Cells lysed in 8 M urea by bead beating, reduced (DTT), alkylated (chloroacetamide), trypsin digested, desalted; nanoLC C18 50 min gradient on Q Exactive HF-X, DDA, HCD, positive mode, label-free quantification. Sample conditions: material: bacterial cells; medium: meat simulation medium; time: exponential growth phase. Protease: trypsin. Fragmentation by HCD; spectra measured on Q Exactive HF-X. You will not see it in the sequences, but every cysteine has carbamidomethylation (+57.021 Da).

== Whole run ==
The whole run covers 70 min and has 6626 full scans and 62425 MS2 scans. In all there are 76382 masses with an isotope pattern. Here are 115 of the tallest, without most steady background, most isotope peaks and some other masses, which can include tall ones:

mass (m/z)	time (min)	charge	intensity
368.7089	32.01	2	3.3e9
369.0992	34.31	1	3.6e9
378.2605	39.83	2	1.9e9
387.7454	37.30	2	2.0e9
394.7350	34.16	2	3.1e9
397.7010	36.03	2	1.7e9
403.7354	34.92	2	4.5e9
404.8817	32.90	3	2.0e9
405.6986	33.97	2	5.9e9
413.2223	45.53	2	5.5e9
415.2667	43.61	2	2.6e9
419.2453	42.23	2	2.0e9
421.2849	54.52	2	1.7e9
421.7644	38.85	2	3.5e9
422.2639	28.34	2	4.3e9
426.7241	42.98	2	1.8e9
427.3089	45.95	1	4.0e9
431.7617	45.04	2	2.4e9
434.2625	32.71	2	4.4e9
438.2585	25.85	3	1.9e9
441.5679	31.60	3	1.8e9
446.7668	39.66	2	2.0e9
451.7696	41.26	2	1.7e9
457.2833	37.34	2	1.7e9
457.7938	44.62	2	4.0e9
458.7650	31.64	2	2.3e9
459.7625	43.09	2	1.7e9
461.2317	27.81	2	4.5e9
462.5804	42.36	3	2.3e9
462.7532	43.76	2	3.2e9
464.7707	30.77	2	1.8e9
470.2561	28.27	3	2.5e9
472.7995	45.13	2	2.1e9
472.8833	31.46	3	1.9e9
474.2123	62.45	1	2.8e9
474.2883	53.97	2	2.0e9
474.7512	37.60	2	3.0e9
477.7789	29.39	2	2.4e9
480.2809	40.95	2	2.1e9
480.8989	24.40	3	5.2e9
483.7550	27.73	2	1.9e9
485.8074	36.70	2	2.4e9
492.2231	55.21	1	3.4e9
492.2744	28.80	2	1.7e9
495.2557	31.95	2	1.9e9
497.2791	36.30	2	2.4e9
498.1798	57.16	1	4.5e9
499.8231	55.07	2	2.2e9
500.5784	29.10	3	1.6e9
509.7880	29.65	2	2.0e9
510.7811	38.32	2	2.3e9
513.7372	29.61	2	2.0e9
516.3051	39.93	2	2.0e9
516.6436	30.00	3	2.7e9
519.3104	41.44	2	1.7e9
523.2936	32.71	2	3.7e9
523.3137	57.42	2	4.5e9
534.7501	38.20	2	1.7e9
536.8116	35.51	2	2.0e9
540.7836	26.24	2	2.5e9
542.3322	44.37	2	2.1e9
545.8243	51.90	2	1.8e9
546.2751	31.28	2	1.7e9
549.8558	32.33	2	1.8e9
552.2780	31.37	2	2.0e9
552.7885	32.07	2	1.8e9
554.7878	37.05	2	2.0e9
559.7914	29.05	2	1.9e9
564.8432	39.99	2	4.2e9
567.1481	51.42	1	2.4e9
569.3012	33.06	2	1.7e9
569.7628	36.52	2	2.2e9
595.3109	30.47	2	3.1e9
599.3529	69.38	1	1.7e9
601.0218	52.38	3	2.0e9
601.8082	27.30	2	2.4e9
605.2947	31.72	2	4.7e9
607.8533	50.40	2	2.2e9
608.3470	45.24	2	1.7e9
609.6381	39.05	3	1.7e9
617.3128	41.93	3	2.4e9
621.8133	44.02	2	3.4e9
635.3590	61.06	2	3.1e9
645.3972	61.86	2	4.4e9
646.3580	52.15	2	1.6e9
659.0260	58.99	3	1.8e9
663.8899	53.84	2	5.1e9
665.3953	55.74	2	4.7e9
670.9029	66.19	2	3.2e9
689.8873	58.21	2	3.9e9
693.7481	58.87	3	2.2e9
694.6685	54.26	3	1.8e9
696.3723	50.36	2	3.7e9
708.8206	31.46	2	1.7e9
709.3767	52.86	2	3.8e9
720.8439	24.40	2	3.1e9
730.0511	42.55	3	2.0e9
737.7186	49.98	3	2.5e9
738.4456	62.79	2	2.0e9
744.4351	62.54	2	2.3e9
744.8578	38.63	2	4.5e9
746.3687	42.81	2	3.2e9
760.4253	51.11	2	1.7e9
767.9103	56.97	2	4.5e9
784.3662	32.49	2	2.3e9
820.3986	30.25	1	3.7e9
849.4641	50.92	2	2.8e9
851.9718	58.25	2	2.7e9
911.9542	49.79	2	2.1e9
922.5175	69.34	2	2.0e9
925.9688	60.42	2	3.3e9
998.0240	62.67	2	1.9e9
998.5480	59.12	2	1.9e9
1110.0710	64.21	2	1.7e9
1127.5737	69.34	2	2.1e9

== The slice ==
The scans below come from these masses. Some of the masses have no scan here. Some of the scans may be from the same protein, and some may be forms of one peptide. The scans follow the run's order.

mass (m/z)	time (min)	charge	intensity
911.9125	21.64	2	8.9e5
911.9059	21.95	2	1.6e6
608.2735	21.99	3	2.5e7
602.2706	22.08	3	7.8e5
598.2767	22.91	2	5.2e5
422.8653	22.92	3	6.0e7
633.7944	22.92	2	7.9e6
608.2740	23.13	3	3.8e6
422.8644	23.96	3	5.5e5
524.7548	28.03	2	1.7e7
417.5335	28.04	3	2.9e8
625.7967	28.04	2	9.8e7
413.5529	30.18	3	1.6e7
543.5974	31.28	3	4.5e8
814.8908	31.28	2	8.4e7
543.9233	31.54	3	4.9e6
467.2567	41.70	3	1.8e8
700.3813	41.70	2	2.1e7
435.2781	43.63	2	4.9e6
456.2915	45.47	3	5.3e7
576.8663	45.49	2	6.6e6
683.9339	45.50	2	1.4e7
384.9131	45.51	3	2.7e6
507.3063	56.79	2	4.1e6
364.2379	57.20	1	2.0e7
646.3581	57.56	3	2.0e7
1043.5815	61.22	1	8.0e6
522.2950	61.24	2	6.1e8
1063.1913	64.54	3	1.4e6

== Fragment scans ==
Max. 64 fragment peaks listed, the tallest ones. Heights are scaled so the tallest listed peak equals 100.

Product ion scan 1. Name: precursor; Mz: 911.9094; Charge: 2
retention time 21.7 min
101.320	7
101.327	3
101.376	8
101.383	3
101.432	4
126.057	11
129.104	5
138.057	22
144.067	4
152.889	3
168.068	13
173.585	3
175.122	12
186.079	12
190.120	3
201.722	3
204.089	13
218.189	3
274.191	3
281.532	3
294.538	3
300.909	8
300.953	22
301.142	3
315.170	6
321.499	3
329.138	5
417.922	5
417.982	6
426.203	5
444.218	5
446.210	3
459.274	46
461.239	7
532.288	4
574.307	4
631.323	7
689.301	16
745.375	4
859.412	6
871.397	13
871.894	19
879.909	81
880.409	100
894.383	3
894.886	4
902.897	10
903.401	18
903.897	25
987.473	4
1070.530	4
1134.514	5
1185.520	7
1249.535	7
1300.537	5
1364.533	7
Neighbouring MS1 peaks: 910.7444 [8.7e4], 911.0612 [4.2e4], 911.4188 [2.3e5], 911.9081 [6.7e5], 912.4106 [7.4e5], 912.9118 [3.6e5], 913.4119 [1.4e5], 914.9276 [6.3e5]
Labelled peaks: y1 +R = 175.122; y2 +V = 274.191; y4 +GQ = 459.274; y6 +GN[Deamidated] = 631.323; y8 +NN = 859.412; y9 +Q = 987.473; y10 +M[Oxidation] = 1134.514; y11 +D = 1249.535; b3 +KGE = 315.170; b4 +M = 446.210; b6 +QD = 689.301; b12 = 1364.533; b12-CH4SO = 1300.537; prec-CH4SO++ = 879.909; prec-H2O++ = 902.897; prec-CH4SO++ M+1 = 880.409; prec-H2O++ M+1 = 903.401; prec-H2O++ M+2 = 903.897
Sequence: KGEMQDM[Oxidation]QNNGN[Deamidated]GQVR
Conf.: high, 99%
Next best: none
Source protein: Large ribosomal subunit assembly factor BipA (typA, A0AAW9JUU0)

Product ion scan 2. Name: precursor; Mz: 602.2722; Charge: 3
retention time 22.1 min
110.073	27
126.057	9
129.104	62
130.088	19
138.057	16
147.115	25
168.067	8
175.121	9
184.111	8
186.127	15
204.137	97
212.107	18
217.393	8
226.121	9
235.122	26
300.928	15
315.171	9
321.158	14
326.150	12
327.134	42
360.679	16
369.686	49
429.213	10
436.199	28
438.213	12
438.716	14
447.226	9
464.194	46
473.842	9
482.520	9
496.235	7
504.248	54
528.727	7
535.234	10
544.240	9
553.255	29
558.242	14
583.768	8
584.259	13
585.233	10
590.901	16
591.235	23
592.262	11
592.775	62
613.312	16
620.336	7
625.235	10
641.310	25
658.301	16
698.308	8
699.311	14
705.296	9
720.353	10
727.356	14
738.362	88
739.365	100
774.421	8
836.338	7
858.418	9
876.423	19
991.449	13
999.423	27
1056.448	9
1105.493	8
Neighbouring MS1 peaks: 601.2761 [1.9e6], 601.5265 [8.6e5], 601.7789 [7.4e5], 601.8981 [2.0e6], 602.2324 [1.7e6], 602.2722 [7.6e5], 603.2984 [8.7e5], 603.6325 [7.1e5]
Labelled peaks: y1 +R = 175.121; y6 = 613.312; y7 +N = 727.356; b2 +KG = 186.127; b3 +E = 315.171; b6 +M[Oxidation]QD = 705.296; b7 +M = 836.338
Sequence: KGEM[Oxidation]QDMQNNGN[Ammonia-loss]GQVR
Conf.: very low, 35%
Next best: anything else (medium, 65%)
Source protein: Large ribosomal subunit assembly factor BipA (typA, A0AAW9JUU0), if the peptide is right

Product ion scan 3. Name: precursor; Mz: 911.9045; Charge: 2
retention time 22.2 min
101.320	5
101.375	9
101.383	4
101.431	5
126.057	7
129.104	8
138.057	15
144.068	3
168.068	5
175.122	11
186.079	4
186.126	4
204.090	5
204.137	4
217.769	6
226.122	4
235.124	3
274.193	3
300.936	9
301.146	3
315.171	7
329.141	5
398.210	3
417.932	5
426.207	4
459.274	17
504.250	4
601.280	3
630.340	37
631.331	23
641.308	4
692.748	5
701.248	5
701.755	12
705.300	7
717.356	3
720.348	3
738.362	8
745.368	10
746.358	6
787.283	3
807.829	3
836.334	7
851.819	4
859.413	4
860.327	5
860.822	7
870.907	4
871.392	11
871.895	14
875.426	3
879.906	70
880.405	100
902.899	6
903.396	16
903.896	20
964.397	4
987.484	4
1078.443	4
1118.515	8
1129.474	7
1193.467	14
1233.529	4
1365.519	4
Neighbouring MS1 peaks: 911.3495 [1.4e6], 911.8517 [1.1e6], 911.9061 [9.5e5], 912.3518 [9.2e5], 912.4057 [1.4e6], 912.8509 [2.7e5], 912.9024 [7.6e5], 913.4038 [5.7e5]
Same precursor as scan 1 and at about the same time. A modification may sit on another residue here, which would move the fragments between the two sites. Recurring here: scan 1's b3, y1, y2, y4, y8 and y9.
Labelled peaks: y1 +R = 175.122; y2 +V = 274.193; y4 +GQ = 459.274; y6 +GN = 630.340; y7 +N[Deamidated] = 745.368; y8 +N = 859.413; y9 +Q = 987.484; y10 +M = 1118.515; y11 +D = 1233.529; b2 +KG = 186.126; b3 +E = 315.171; b6 +M[Oxidation]QD = 705.300; b7 +M = 836.334; b8 +Q = 964.397; b9 +N = 1078.443; b10 +N[Deamidated] = 1193.467; b4-CH4SO = 398.210; b10-CH4SO = 1129.474; prec-CH4SO++ = 879.906; prec-H2O++ = 902.899; prec-NH3++ = 903.396; prec-CH4SO++ M+1 = 880.405; prec-NH3++ M+1 = 903.896
Sequence: KGEM[Oxidation]QDMQNN[Deamidated]GNGQVR
Conf.: high, 98%
Next best: none
Source protein: Large ribosomal subunit assembly factor BipA (typA, A0AAW9JUU0)

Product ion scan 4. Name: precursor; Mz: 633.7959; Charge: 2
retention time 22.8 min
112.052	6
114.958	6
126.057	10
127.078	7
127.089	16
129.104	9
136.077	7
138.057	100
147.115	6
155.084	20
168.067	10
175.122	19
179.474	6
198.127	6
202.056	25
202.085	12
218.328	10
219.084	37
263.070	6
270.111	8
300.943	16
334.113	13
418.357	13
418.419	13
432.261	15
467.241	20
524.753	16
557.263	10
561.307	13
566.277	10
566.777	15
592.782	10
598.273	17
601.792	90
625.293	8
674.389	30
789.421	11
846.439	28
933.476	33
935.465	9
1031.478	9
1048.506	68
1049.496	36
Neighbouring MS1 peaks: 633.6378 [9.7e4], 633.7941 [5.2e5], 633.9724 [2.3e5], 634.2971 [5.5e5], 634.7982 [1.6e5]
Labelled peaks: y1 +R = 175.122; y3 +KE = 432.261; y4 +E = 561.307; y5 +I = 674.389; y6 +D = 789.421; y7 +G = 846.439; y8 +S = 933.476; y8++ = 467.241; y9 +D = 1048.506; y9++ = 524.753; y10++ +M[Oxidation] = 598.273; b2 +AM[Oxidation] = 219.084; b3 +D = 334.113; y9-NH3 = 1031.478; y10-CH4SO++ = 566.277; b2-CH4SO = 155.084; b3-CH4SO = 270.111; prec-CH4SO++ = 601.792
Sequence: AM[Oxidation]DSGDIEKER
Conf.: high, 99%
Next best: none
Source protein: Large ribosomal subunit assembly factor BipA (typA, A0AAW9JUU0)

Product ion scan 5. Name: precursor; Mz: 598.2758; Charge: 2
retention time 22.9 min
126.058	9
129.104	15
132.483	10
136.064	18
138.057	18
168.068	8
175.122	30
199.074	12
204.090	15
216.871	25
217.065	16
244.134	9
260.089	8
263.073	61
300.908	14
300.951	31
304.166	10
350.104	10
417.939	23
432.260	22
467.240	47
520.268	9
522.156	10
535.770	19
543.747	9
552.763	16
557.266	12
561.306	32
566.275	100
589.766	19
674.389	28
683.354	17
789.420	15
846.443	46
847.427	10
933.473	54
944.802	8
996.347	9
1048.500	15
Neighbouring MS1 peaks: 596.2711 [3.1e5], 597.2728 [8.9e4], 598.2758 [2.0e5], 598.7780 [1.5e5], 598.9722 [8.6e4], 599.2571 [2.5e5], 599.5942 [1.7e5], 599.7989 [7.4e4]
Compared with scan 4, this peptide measures about 71.04 Da lighter. The two peak together, so the shorter may have broken off the longer in the ion source. Recurring here: scan 4's y3, y4, y5, y6, y7, y8, y8++ and y9. Shifted by that mass: that scan's b3 to 263.073 (b2 here).
Labelled peaks: y1 +R = 175.122; y2 +E = 304.166; y3 +K = 432.260; y4 +E = 561.306; y5 +I = 674.389; y6 +D = 789.420; y7 +G = 846.443; y8 +S = 933.473; y8++ = 467.240; y9 +D = 1048.500; b2 +M[Oxidation]D = 263.073; b3 +S = 350.104; b5 +GD = 522.156; b2-CH4SO = 199.074; prec-CH4SO++ = 566.275; prec-NH3++ = 589.766; internal DSG = 260.089
Sequence: M[Oxidation]DSGDIEKER
Conf.: high, 99%
Next best: none
Source protein: Large ribosomal subunit assembly factor BipA (typA, A0AAW9JUU0)

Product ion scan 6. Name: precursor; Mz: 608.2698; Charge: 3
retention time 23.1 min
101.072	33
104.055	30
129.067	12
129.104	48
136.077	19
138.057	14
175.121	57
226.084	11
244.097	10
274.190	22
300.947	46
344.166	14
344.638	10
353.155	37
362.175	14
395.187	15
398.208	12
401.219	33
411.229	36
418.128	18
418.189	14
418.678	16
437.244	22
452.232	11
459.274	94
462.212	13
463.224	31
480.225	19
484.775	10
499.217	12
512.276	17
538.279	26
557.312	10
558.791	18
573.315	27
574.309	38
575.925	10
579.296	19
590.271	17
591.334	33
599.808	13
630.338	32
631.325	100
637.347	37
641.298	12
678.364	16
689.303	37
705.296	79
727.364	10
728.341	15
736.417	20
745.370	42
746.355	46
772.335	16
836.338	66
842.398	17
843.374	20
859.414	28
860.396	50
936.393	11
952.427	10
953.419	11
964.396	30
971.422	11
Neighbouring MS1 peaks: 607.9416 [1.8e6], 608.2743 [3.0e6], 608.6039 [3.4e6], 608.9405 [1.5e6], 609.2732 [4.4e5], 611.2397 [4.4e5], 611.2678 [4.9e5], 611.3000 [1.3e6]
Labelled peaks: y1 +R = 175.121; y2 +V = 274.190; y4 +GQ = 459.274; y5 +N[Deamidated] = 574.309; y6 +G = 631.325; y7 +N = 745.370; y8 +N = 859.414; b6 = 689.303; b7 +M[Oxidation] = 836.338; b7++ = 418.678; b8 +Q = 964.396; y7-NH3 = 728.341; b7-CH4SO = 772.335; imm(Q) = 101.072; imm(M) = 104.055
Sequence: KGEMQDM[Oxidation]QNNGN[Deamidated]GQVR
Conf.: low, 40%
Next best: anything else (low, 60%)
Source protein: Large ribosomal subunit assembly factor BipA (typA, A0AAW9JUU0), if the peptide is right

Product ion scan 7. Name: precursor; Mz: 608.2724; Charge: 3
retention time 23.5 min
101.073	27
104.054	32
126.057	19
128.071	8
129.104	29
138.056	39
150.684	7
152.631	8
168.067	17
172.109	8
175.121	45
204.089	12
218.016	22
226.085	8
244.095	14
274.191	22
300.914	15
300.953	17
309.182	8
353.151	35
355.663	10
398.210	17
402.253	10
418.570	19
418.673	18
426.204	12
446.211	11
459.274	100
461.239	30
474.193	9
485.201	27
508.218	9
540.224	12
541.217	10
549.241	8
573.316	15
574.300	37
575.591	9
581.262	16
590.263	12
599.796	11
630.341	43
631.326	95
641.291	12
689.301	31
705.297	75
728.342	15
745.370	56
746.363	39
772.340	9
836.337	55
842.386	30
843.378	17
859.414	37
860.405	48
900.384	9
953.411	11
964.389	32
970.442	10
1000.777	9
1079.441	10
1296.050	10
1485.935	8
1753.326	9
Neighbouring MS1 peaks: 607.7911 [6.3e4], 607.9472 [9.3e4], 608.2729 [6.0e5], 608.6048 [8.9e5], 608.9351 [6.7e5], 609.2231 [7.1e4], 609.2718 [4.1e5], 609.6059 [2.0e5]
Same neutral mass as scan 3, in a different charge state. A modification may sit on another residue here, which would move the fragments between the two sites. Recurring here: that scan's b6, b7, b8, y1, y2, y4, y7 and y8.
Labelled peaks: y1 +R = 175.121; y2 +V = 274.191; y3 +Q = 402.253; y4 +G = 459.274; y5 +N[Deamidated] = 574.300; y6 +G = 631.326; y7 +N = 745.370; y8 +N = 859.414; b5 = 590.263; b6 +D = 705.297; b6++ = 353.151; b7 +M = 836.337; b7++ = 418.673; b8 +Q = 964.389; y7-NH3 = 728.342; y8-NH3 = 842.386; y9-NH3 = 970.442; b4-CH4SO = 398.210; b7-CH4SO = 772.340; b8-NH3++ = 474.193; internal QD = 244.095; imm(Q) = 101.073; imm(M) = 104.054
Sequence: KGEM[Oxidation]QDMQNNGN[Deamidated]GQVR
Conf.: medium, 65%
Next best: KGEM[Oxidation]QDMQNN[Deamidated]GNGQVR (very low, 25%); KGEMQDM[Oxidation]QNNGN[Deamidated]GQVR (very low, 5%)
Positional isomers that this scan does not fully resolve.
Source protein: Large ribosomal subunit assembly factor BipA (typA, A0AAW9JUU0)

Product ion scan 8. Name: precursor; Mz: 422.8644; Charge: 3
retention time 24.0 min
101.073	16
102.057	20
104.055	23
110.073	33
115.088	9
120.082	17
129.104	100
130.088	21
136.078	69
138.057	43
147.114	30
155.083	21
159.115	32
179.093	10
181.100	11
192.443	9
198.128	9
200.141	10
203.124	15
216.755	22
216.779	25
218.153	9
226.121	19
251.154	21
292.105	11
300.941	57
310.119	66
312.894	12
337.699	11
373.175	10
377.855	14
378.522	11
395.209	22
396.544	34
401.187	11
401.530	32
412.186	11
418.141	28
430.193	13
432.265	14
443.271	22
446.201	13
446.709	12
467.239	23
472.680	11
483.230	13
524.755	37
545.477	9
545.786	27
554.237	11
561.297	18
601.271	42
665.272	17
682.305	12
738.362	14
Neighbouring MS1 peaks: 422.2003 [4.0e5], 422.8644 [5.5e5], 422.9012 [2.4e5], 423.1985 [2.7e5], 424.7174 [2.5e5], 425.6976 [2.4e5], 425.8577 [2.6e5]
Same neutral mass as scan 4, in a different charge state. The peaks in common include that scan's y3, y4, y8++ and y9++.
Labelled peaks: y3 +KER = 432.265; y4 +E = 561.297; y5++ +I = 337.699; y6++ +D = 395.209; y8++ +SG = 467.239; y9++ +D = 524.755; b2-CH4SO = 155.083; prec-CH4SO+++ = 401.530; imm(E) = 102.057; imm(M) = 104.055
Sequence: AM[Oxidation]DSGDIEKER
Conf.: fairly high, 90%
Next best: none
Source protein: Large ribosomal subunit assembly factor BipA (typA, A0AAW9JUU0)

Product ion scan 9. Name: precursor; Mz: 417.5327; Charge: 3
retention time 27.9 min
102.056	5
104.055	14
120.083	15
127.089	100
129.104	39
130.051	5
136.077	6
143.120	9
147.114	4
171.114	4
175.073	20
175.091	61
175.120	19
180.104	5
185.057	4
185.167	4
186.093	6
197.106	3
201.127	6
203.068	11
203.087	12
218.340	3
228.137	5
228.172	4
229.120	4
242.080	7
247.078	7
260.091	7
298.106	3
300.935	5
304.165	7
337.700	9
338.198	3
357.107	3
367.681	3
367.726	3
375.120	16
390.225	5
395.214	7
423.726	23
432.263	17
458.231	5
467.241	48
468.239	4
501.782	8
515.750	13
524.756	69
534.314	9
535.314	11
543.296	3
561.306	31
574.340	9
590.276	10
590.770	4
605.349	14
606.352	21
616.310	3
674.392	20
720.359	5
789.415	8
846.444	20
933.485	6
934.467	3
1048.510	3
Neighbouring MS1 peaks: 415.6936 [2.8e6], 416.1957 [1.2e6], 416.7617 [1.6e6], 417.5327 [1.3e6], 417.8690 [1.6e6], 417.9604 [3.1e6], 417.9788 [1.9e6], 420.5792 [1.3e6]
Compared with scan 8, this peptide measures about 16.00 Da lighter. The peaks in common include that scan's y3, y4, y5++, y6++, y8++ and y9++.
Labelled peaks: y1 +R = 175.120; y2 +E = 304.165; y3 +K = 432.263; y4 +E = 561.306; y5 +I = 674.392; y5++ = 337.700; y6 +D = 789.415; y6++ = 395.214; y7 +G = 846.444; y7++ = 423.726; y8++ +S = 467.241; y9 +D = 1048.510; y9++ = 524.756; y10++ +M = 590.276; b2 +AM = 203.087; y4-H2O = 543.296; y9-H2O++ = 515.750; a2 = 175.091; internal DS-CO = 175.073; internal DS-H2O = 185.057; internal DI-CO = 201.127; internal DS = 203.068; internal DI = 229.120; internal DSG-H2O = 242.080; internal MD = 247.078; internal DSG = 260.091; internal DSGD = 375.120; imm(E) = 102.056; imm(M) = 104.055
Sequence: AMDSGDIEKER
Conf.: high, 99%
Next best: none
Source protein: Large ribosomal subunit assembly factor BipA (typA, A0AAW9JUU0)

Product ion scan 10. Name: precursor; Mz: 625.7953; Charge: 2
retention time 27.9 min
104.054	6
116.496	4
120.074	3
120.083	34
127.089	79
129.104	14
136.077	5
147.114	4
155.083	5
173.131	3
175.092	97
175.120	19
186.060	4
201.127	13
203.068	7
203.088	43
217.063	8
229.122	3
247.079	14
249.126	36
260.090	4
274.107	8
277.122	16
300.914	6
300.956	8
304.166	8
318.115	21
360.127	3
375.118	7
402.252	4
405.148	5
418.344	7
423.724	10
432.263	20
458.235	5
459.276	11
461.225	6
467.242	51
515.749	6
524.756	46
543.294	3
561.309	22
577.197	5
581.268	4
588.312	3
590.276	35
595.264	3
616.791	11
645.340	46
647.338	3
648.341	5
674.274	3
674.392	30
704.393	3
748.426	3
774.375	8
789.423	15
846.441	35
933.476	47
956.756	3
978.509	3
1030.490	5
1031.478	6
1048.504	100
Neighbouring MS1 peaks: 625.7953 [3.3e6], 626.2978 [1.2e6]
The same neutral mass as scan 9, at another charge and at about the same time. Recurring here: that scan's y5, y6, y7, y7++, y8++, y9, y9++ and y10++.
Labelled peaks: y1 +R = 175.120; y2 +E = 304.166; y3 +K = 432.263; y4 +E = 561.309; y5 +I = 674.392; y6 +D = 789.423; y7 +G = 846.441; y7++ = 423.724; y8 +S = 933.476; y8++ = 467.242; y9 +D = 1048.504; y9++ = 524.756; y10++ +M = 590.276; b2 +AM = 203.088; b3 +D = 318.115; b4 +S = 405.148; b6 +GD = 577.197; y4-H2O = 543.294; y8-H2O++ = 458.235; y9-H2O = 1030.490; y9-NH3 = 1031.478; y9-H2O++ = 515.749; y10-H2O++ = 581.268; a2 = 175.092; prec-H2O++ = 616.791; internal DI-CO = 201.127; internal DS = 203.068; internal DI = 229.122; internal MD = 247.079; internal DSG = 260.090; internal DSGD = 375.118; imm(M) = 104.054
Sequence: AMDSGDIEKER
Conf.: high, 99%
Next best: none
Source protein: Large ribosomal subunit assembly factor BipA (typA, A0AAW9JUU0)

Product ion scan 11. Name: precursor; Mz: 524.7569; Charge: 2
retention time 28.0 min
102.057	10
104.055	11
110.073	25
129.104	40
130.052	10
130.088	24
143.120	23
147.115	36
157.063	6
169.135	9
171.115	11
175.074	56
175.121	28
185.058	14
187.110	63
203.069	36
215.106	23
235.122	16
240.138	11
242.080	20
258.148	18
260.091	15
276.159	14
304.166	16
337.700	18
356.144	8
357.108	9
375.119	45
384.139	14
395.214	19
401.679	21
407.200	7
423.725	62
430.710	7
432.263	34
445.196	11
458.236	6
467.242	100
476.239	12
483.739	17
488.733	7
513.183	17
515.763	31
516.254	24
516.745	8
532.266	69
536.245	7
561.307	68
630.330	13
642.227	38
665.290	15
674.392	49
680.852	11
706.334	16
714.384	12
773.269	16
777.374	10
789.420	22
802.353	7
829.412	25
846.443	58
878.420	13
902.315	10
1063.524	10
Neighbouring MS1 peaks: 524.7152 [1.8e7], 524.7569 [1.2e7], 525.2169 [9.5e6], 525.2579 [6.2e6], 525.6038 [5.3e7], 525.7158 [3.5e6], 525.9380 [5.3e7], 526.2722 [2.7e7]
Compared with scan 10, the neutral mass is about 202.08 Da lighter. The two peak together, so the shorter may have broken off the longer in the ion source. The peaks in common include that scan's y2, y3, y4, y5, y6, y7, y7++ and y8++. Moved by the same mass: that scan's b4 to 203.069 (b2 here), b6 to 375.119 (b4 here).
Labelled peaks: y1 +R = 175.121; y2 +E = 304.166; y3 +K = 432.263; y4 +E = 561.307; y5 +I = 674.392; y5++ = 337.700; y6 +D = 789.420; y6++ = 395.214; y7 +G = 846.443; y7++ = 423.725; y8++ +S = 467.242; b2 +DS = 203.069; b3 +G = 260.091; b4 +D = 375.119; y7-NH3 = 829.412; y8-H2O++ = 458.236; b2-H2O = 185.058; b3-H2O = 242.080; b4-H2O = 357.108; a2 = 175.074; internal EK-H2O = 240.138; internal EK = 258.148; imm(E) = 102.057
Sequence: DSGDIEKER
Conf.: high, 99%
Next best: none
Source protein: Large ribosomal subunit assembly factor BipA (typA, A0AAW9JUU0)

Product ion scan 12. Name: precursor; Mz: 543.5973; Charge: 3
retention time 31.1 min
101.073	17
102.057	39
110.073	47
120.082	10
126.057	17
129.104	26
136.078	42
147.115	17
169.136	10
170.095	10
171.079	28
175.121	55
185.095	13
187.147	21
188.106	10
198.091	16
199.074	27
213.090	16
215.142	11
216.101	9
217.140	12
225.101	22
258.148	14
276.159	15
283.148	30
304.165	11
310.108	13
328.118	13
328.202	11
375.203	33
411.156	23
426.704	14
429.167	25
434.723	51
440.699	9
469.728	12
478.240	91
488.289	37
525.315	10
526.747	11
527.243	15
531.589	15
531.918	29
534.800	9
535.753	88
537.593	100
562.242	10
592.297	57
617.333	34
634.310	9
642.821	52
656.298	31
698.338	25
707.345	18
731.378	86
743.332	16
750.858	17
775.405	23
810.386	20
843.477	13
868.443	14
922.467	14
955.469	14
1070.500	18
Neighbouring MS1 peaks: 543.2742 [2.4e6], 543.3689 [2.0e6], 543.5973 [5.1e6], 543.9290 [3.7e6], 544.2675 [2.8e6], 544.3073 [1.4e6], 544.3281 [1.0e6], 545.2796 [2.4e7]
Labelled peaks: y1 +R = 175.121; y2 +E = 304.165; y3 +A = 375.203; y3++ = 188.106; y4 +L = 488.289; y5 +E = 617.333; y6 +N = 731.378; y7 +H = 868.443; y7++ = 434.723; y8 +S = 955.469; y8++ = 478.240; y9 +D = 1070.500; y9++ = 535.753; y10++ +L = 592.297; y11++ +T = 642.821; y12++ +E = 707.345; y13++ +S = 750.858; b2 +QS = 216.101; y8-NH3++ = 469.728; y9-H2O++ = 526.747; y9-NH3++ = 527.243; y11-NH3++ = 634.310; y12-H2O++ = 698.338; b2-H2O = 198.091; b2-NH3 = 199.074; b3-NH3 = 328.118; b4-NH3 = 429.167; b6-H2O = 656.298; b7-H2O = 743.332; b8-H2O++ = 440.699; b10-H2O++ = 562.242; a1 = 101.073; prec-H2O+++ = 537.593; internal TL-CO = 187.147; internal TL = 215.142; internal SH = 225.101; imm(E) = 102.057; imm(H) = 110.073
Sequence: QSETLDSHNELAER
Conf.: high, 99%
Next best: none
Source protein: Large ribosomal subunit assembly factor BipA (typA, A0AAW9JUU0)

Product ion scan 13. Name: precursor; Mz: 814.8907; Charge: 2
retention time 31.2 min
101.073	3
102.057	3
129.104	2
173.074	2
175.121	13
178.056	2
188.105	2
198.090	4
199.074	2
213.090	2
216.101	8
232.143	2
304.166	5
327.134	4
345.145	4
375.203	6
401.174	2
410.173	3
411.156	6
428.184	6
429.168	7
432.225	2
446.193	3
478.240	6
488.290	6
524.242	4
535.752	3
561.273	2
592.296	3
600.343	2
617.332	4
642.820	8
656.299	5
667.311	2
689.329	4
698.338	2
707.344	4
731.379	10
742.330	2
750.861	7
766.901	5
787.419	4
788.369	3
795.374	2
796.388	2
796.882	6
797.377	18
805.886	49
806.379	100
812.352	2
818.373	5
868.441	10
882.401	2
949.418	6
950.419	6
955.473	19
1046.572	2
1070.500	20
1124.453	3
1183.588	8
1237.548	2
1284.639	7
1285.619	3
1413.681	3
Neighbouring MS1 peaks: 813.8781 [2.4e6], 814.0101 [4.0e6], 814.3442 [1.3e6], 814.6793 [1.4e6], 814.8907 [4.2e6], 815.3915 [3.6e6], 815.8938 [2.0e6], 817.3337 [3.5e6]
Same neutral mass as scan 12, in a different charge state and at about the same time. Recurring here: scan 12's y8, y8++, y9, y9++, y10++, y11++, y12++ and y13++.
Labelled peaks: y1 +R = 175.121; y2 +E = 304.166; y3 +A = 375.203; y4 +L = 488.290; y5 +E = 617.332; y6 +N = 731.379; y7 +H = 868.441; y8 +S = 955.473; y8++ = 478.240; y9 +D = 1070.500; y9++ = 535.752; y10 +L = 1183.588; y10++ = 592.296; y11 +T = 1284.639; y11++ = 642.820; y12 +E = 1413.681; y12++ = 707.344; y13++ +S = 750.861; b2 +QS = 216.101; b3 +E = 345.145; b4 +T = 446.193; y12-H2O++ = 698.338; b2-H2O = 198.090; b2-NH3 = 199.074; b3-H2O = 327.134; b4-H2O = 428.184; b4-NH3 = 429.168; b6-H2O = 656.299; b11-NH3 = 1237.548; a1 = 101.073; a2 = 188.105; prec-H2O++ = 805.886; prec-NH3++ = 806.379; imm(E) = 102.057
Sequence: QSETLDSHNELAER
Conf.: high, 99%
Next best: none
Source protein: Large ribosomal subunit assembly factor BipA (typA, A0AAW9JUU0)

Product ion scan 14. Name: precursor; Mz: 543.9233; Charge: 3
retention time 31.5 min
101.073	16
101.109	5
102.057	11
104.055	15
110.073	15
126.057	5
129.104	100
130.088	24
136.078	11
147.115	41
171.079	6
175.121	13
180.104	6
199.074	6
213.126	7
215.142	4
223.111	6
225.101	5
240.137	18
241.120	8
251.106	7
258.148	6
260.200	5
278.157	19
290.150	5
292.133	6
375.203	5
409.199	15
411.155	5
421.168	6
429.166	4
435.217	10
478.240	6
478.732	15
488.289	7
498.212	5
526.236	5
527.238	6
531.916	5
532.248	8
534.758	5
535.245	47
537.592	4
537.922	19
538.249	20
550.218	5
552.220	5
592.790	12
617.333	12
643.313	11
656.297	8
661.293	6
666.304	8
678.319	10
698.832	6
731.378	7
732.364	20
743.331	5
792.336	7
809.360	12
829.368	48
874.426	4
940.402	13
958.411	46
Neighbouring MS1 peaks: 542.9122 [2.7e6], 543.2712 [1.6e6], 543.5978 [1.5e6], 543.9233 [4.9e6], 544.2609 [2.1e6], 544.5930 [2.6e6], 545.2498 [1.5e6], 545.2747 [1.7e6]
Compared with scan 12, this peptide measures about 0.98 Da heavier. Shared peaks include scan 12's y1, y3, y4 and y5. Shifted by that mass, divided by the ion's charge: scan 12's y6 to 732.364, y7++ to 435.217, y8++ to 478.732, y10++ to 592.790, y11++ to 643.313.
Labelled peaks: y1 +R = 175.121; y3 +AE = 375.203; y4 +L = 488.289; y5 +E = 617.333; y6 +N[Deamidated] = 732.364; y7++ +H = 435.217; y8++ +S = 478.732; y10++ +LD = 592.790; y11++ +T = 643.313; y9-H2O++ = 527.238; y12-H2O++ = 698.832; b2-NH3 = 199.074; b4-NH3 = 429.166; b6-H2O = 656.297; b7-H2O = 743.331; b9-H2O++ = 498.212; a1 = 101.073; prec-H2O+++ = 537.922; prec-NH3+++ = 538.249; imm(E) = 102.057; imm(H) = 110.073
Sequence: QSETLDSHN[Deamidated]ELAER
Conf.: high, 98%
Next best: none
Source protein: Large ribosomal subunit assembly factor BipA (typA, A0AAW9JUU0)

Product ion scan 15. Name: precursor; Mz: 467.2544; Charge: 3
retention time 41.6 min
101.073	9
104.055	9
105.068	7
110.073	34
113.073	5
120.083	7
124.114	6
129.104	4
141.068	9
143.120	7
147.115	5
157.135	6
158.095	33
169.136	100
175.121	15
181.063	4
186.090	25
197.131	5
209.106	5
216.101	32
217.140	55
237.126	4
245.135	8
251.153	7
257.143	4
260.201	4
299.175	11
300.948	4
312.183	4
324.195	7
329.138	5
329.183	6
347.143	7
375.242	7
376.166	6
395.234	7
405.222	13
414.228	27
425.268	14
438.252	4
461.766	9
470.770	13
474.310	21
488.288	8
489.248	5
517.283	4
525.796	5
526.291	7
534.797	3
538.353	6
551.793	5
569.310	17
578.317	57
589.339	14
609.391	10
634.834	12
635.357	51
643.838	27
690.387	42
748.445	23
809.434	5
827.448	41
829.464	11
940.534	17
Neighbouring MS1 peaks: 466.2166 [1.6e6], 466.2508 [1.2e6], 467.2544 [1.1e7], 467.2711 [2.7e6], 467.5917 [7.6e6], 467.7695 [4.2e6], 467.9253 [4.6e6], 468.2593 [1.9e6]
Labelled peaks: y1 +R = 175.121; y3 +SL = 375.242; y4 +V = 474.310; y5 +D = 589.339; y6 +T = 690.387; y7 +H = 827.448; y7++ = 414.228; y8 +L = 940.534; y8++ = 470.770; y9++ +Q = 534.797; y10++ +S = 578.317; y11++ +M = 643.838; b2 +LM = 245.135; y1-NH3 = 158.095; y7-H2O = 809.434; y7-H2O++ = 405.222; y8-H2O++ = 461.766; y9-H2O++ = 525.796; y9-NH3++ = 526.291; y10-H2O++ = 569.310; y11-H2O++ = 634.834; a2 = 217.140; internal SQ = 216.101; internal LH = 251.153; internal MSQ = 347.143; imm(Q) = 101.073; imm(M) = 104.055; imm(H) = 110.073
Sequence: LMSQLHTDVSLR
Conf.: fairly high, 90%
Next best: none
Source protein: Large ribosomal subunit assembly factor BipA (typA, A0AAW9JUU0)
Looks chimeric with: NAIFNNIK, 2+, precursor 467.27. Ions: y1 = 147.115; b2 = 186.090; y2 = 260.201; b3 = 299.175; y4 = 488.288; y5 = 635.357; y6 = 748.445

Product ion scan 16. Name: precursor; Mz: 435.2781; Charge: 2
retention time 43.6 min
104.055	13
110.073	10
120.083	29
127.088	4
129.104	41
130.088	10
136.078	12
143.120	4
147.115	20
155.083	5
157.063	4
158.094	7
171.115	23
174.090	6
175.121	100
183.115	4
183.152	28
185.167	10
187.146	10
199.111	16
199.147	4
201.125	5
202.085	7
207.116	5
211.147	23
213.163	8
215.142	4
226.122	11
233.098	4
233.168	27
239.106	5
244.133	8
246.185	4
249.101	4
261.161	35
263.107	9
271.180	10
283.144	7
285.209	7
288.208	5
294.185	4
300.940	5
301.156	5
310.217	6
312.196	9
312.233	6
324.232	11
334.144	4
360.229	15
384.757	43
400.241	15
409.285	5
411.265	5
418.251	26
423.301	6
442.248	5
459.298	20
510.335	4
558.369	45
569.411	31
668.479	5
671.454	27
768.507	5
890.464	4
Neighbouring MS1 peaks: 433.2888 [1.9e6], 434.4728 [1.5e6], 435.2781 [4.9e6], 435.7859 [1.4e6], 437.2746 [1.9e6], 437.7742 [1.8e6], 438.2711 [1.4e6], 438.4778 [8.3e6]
Labelled peaks: y1 +K = 147.115; y2 +N = 261.161; y3 +V = 360.229; y4 +V = 459.298; y5 +V = 558.369; y6 +I = 671.454; y7 +P = 768.507; y7++ = 384.757; b2 +TP = 199.111; b3 +I = 312.196; b4 +V = 411.265; b5 +V = 510.335; y1-H2O = 129.104; y1-NH3 = 130.088; y2-NH3 = 244.133; b3-H2O = 294.185; a2 = 171.115; internal PIV = 310.217; internal IVV = 312.233; internal PIVV = 409.285
Sequence: TPIVVVNK
Conf.: fairly high, 90%
Next best: none
Source protein: Large ribosomal subunit assembly factor BipA (typA, A0AAW9JUU0)

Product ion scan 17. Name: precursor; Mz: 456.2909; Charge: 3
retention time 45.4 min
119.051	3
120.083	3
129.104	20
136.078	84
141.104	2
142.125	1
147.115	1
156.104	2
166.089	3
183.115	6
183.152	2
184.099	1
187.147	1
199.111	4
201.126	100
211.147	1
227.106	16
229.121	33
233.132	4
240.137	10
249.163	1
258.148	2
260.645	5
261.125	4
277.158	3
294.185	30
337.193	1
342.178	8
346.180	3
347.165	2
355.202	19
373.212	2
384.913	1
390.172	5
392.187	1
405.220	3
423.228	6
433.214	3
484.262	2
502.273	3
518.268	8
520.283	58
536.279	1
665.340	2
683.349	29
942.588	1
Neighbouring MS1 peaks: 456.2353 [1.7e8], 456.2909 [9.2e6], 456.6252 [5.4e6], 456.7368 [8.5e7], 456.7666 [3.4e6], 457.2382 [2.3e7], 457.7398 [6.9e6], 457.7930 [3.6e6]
Labelled peaks: y8 = 942.588; b3-H2O = 294.185; a2 = 187.147
Sequence: LTPIVVVNKIDR
Conf.: low, 60%
Next best: anything else (low, 40%)
Source protein: Large ribosomal subunit assembly factor BipA (typA, A0AAW9JUU0), if the peptide is right

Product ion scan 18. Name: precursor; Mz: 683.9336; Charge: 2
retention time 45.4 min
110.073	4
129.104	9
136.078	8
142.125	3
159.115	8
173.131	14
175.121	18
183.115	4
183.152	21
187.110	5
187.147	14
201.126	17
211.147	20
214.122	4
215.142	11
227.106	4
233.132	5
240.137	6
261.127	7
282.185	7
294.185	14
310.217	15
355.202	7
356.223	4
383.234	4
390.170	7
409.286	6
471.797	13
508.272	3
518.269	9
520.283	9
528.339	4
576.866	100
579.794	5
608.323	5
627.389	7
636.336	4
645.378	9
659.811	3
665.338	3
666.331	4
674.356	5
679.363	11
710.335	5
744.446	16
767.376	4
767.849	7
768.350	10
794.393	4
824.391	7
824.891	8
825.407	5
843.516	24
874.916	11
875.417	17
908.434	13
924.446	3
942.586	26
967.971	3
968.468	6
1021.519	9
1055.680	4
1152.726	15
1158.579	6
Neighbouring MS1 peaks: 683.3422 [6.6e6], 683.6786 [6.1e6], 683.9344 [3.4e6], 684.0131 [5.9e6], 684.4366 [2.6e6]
Labelled peaks: y1 +R = 175.121; y5 = 645.378; y6 +V = 744.446; y7 +V = 843.516; y8 +V = 942.586; y8++ = 471.797; y9 +I = 1055.680; y9++ = 528.339; y10 +P = 1152.726; y10++ = 576.866; y11++ +T = 627.389; b2 +LT = 215.142; b3-H2O = 294.185; a2 = 187.147; internal PI-CO = 183.152; internal PI = 211.147; internal VN = 214.122; internal PIV = 310.217; internal PIVV = 409.286
Sequence: LTPIVVVNKIDR
Conf.: high, 99%
Next best: none
Source protein: Large ribosomal subunit assembly factor BipA (typA, A0AAW9JUU0)
Looks chimeric with: LSVTLDTCHINDAGYNVR, 3+, precursor 683.34. Ions: b2 = 201.126; y5 = 608.323; y6 = 679.363; y7 = 794.393; y8 = 908.434; y9 = 1021.519; y10 = 1158.579

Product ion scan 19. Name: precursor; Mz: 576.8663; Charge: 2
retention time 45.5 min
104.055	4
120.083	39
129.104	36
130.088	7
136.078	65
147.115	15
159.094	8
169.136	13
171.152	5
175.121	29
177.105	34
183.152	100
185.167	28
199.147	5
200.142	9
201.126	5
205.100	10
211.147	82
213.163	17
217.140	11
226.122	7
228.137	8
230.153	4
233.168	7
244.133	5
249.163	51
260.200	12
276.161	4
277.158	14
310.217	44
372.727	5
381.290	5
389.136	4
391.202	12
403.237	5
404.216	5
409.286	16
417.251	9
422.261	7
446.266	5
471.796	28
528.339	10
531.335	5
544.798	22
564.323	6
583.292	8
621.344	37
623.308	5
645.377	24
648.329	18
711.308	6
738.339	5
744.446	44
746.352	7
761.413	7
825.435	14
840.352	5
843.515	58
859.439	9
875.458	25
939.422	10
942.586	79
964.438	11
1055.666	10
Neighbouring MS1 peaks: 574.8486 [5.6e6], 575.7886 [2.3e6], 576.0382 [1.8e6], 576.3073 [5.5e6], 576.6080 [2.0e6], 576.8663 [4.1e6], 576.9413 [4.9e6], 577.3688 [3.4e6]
Compared with scan 18, this peptide measures about 214.13 Da lighter. The two peak together, so the shorter may have broken off the longer in the ion source. Recurring here: that scan's y1, y5, y6, y7, y8, y8++, y9 and y9++.
Labelled peaks: y1 +R = 175.121; y3 +ID = 403.237; y4 +K = 531.335; y5 +N = 645.377; y6 +V = 744.446; y6++ = 372.727; y7 +V = 843.515; y7++ = 422.261; y8 +V = 942.586; y8++ = 471.796; y9 +I = 1055.666; y9++ = 528.339; b2 +PI = 211.147; b3 +V = 310.217; b4 +V = 409.286; a2 = 183.152; a4 = 381.290; internal VV-CO = 171.152; internal IV-CO = 185.167; internal VV = 199.147; internal IV = 213.163
Sequence: PIVVVNKIDR
Conf.: high, 99%
Next best: none
Source protein: Large ribosomal subunit assembly factor BipA (typA, A0AAW9JUU0)

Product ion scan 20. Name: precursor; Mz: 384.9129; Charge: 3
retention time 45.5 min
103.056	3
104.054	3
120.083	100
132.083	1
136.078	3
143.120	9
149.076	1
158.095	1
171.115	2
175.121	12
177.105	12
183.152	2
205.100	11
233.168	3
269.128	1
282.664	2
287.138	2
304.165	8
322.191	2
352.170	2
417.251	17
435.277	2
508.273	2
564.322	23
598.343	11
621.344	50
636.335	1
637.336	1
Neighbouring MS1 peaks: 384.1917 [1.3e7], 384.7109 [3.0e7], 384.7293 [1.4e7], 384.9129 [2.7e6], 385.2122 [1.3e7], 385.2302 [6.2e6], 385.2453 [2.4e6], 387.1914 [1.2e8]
Labelled peaks: none made
Sequence: unidentified

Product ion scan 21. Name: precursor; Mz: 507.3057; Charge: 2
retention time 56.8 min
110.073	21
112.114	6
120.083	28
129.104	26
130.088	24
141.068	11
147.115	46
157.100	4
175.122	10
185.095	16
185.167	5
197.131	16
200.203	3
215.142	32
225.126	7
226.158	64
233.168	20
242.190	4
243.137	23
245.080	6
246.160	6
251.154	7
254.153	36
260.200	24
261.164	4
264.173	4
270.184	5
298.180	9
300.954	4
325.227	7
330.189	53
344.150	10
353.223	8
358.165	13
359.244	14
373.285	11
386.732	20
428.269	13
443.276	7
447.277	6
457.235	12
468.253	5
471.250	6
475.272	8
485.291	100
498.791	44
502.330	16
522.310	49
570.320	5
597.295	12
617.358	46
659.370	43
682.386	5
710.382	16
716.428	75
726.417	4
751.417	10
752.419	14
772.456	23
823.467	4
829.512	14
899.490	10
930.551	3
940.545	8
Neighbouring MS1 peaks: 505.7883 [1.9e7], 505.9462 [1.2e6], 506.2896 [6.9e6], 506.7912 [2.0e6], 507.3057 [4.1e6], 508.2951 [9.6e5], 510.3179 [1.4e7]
Labelled peaks: y1 +K = 147.115; y2 +L = 260.200; y3 +L = 373.285; y4 +E = 502.330; y5 +D = 617.358; y6 +V = 716.428; y7 +L = 829.512; b2 +T[Dehydrated]T = 185.095; b3 +L = 298.180; y1-H2O = 129.104; y1-NH3 = 130.088; y2-H2O = 242.190; a2 = 157.100; a3 = 270.184; prec-NH3++ = 498.791; internal VDE = 344.150; internal DEL = 358.165; internal LVDE = 457.235; internal DELL = 471.250
Sequence: T[Dehydrated]TLVDELLK
Conf.: low, 55%
Next best: TT[Dehydrated]LVDELLK (very low, 25%); TT[Dehydrated]IVDELLK (very low, 10%)
Source protein: Large ribosomal subunit assembly factor BipA (typA, A0AAW9JUU0)

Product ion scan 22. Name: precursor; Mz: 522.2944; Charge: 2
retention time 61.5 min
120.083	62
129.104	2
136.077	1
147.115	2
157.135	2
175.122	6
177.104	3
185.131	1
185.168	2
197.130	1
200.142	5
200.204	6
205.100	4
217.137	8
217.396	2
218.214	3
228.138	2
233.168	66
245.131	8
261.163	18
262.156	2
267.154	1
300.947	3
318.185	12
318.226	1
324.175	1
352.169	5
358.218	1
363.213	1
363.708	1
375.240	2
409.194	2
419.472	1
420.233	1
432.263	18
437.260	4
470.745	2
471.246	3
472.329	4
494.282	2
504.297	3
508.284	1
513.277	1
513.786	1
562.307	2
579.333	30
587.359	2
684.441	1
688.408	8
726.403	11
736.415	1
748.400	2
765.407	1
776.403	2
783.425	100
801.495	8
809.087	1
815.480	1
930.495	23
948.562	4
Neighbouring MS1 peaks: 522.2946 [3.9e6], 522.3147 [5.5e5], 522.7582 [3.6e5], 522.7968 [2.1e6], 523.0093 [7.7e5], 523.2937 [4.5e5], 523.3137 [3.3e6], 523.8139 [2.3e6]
Labelled peaks: y1 +R = 175.122; y2 +S = 262.156; y3 +L = 375.240; y4 +G = 432.263; y5 +F = 579.333; y6 +F = 726.403; y6++ = 363.708; y7 +G = 783.425; y8 +F = 930.495; b2 +LF = 261.163; b3 +G = 318.185; y5-NH3 = 562.307; a2 = 233.168; prec-NH3++ = 513.786; internal FG-CO = 177.104; internal FG = 205.100; internal FGF = 352.169; internal GFFG = 409.194; imm(F) = 120.083
Sequence: LFGFFGLSR
Conf.: high, 99%
Next best: none
Source protein: Large ribosomal subunit assembly factor BipA (typA, A0AAW9JUU0)

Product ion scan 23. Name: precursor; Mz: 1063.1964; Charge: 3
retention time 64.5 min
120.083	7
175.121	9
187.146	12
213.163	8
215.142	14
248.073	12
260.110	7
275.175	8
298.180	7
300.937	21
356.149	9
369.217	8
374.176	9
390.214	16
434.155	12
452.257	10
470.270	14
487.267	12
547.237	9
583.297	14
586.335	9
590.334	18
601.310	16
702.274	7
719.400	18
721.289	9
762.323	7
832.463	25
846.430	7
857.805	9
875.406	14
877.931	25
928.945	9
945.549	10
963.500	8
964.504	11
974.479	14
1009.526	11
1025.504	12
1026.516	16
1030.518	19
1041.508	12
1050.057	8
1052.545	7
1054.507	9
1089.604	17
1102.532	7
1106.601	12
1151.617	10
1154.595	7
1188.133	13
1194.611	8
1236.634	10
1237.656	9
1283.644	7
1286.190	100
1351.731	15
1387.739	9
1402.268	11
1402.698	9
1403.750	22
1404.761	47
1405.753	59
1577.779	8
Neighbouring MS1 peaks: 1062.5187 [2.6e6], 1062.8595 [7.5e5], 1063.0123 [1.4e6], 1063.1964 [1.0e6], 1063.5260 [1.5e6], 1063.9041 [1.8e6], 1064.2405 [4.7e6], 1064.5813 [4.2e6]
Labelled peaks: y1 +R = 175.121; y3 +SQ = 390.214; y5 +SL = 590.334; y7 +IE = 832.463; y8 +I = 945.549; y10 +GS = 1089.604; y11 +M[Oxidation] = 1236.634; y15++ = 877.931; b2 +VC = 260.110; b6 = 762.323; b7 +L = 875.406; b8 +V = 974.479; b9 +Q = 1102.532; internal PEE = 356.149; internal EPF = 374.176; internal ELVQ = 470.270; internal PFELV = 586.335; imm(F) = 120.083
Sequence: VCEPFELVQIDTPEEYM[Oxidation]GSIIESLSQR isolated at M+2
Conf.: high, 99%
Next best: none
Source protein: Large ribosomal subunit assembly factor BipA (typA, A0AAW9JUU0)

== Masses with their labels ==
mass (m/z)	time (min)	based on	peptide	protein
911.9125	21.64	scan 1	KGEMQDM[Oxidation]QNNGN[Deamidated]GQVR	typA
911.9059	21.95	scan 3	KGEM[Oxidation]QDMQNN[Deamidated]GNGQVR	typA
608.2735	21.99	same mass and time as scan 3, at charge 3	KGEM[Oxidation]QDMQNN[Deamidated]GNGQVR	typA
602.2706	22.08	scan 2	KGEM[Oxidation]QDMQNNGN[Ammonia-loss]GQVR (only a guess)	typA, if the peptide is right
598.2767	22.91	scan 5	M[Oxidation]DSGDIEKER	typA
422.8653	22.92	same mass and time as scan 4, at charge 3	AM[Oxidation]DSGDIEKER	typA
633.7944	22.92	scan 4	AM[Oxidation]DSGDIEKER	typA
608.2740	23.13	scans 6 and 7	KGEM[Oxidation]QDMQNNGN[Deamidated]GQVR (site uncertain)	typA
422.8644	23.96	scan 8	AM[Oxidation]DSGDIEKER	typA
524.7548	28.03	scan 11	DSGDIEKER	typA
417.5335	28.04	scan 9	AMDSGDIEKER	typA
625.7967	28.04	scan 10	AMDSGDIEKER	typA
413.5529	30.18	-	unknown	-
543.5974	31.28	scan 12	QSETLDSHNELAER	typA
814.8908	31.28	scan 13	QSETLDSHNELAER	typA
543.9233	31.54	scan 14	QSETLDSHN[Deamidated]ELAER	typA
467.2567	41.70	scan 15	LMSQLHTDVSLR	typA
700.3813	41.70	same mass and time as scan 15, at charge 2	LMSQLHTDVSLR	typA
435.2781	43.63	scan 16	TPIVVVNK	typA
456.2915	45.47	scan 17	LTPIVVVNKIDR (uncertain)	typA, if the peptide is right
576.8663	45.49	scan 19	PIVVVNKIDR	typA
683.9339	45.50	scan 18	LTPIVVVNKIDR	typA
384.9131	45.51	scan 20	unknown	-
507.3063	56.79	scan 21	T[Dehydrated]TLVDELLK (site uncertain)	typA
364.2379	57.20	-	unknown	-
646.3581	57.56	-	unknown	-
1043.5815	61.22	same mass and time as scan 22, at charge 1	LFGFFGLSR	typA
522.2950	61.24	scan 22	LFGFFGLSR	typA
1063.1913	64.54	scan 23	VCEPFELVQIDTPEEYM[Oxidation]GSIIESLSQR isolated at M+2	typA

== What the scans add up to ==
- Scans 1, 3, 4, 5, 7, 8, 9, 10, 11, 12, 13, 14, 15, 16, 18, 19, 21, 22 and 23: 12 peptides of Large ribosomal subunit assembly factor BipA (typA, A0AAW9JUU0). These scans cover residues 21-54, 123-134, 258-266, 339-350 and 400-442 of its 613 residues. Scans 2, 6 and 17 may belong here too.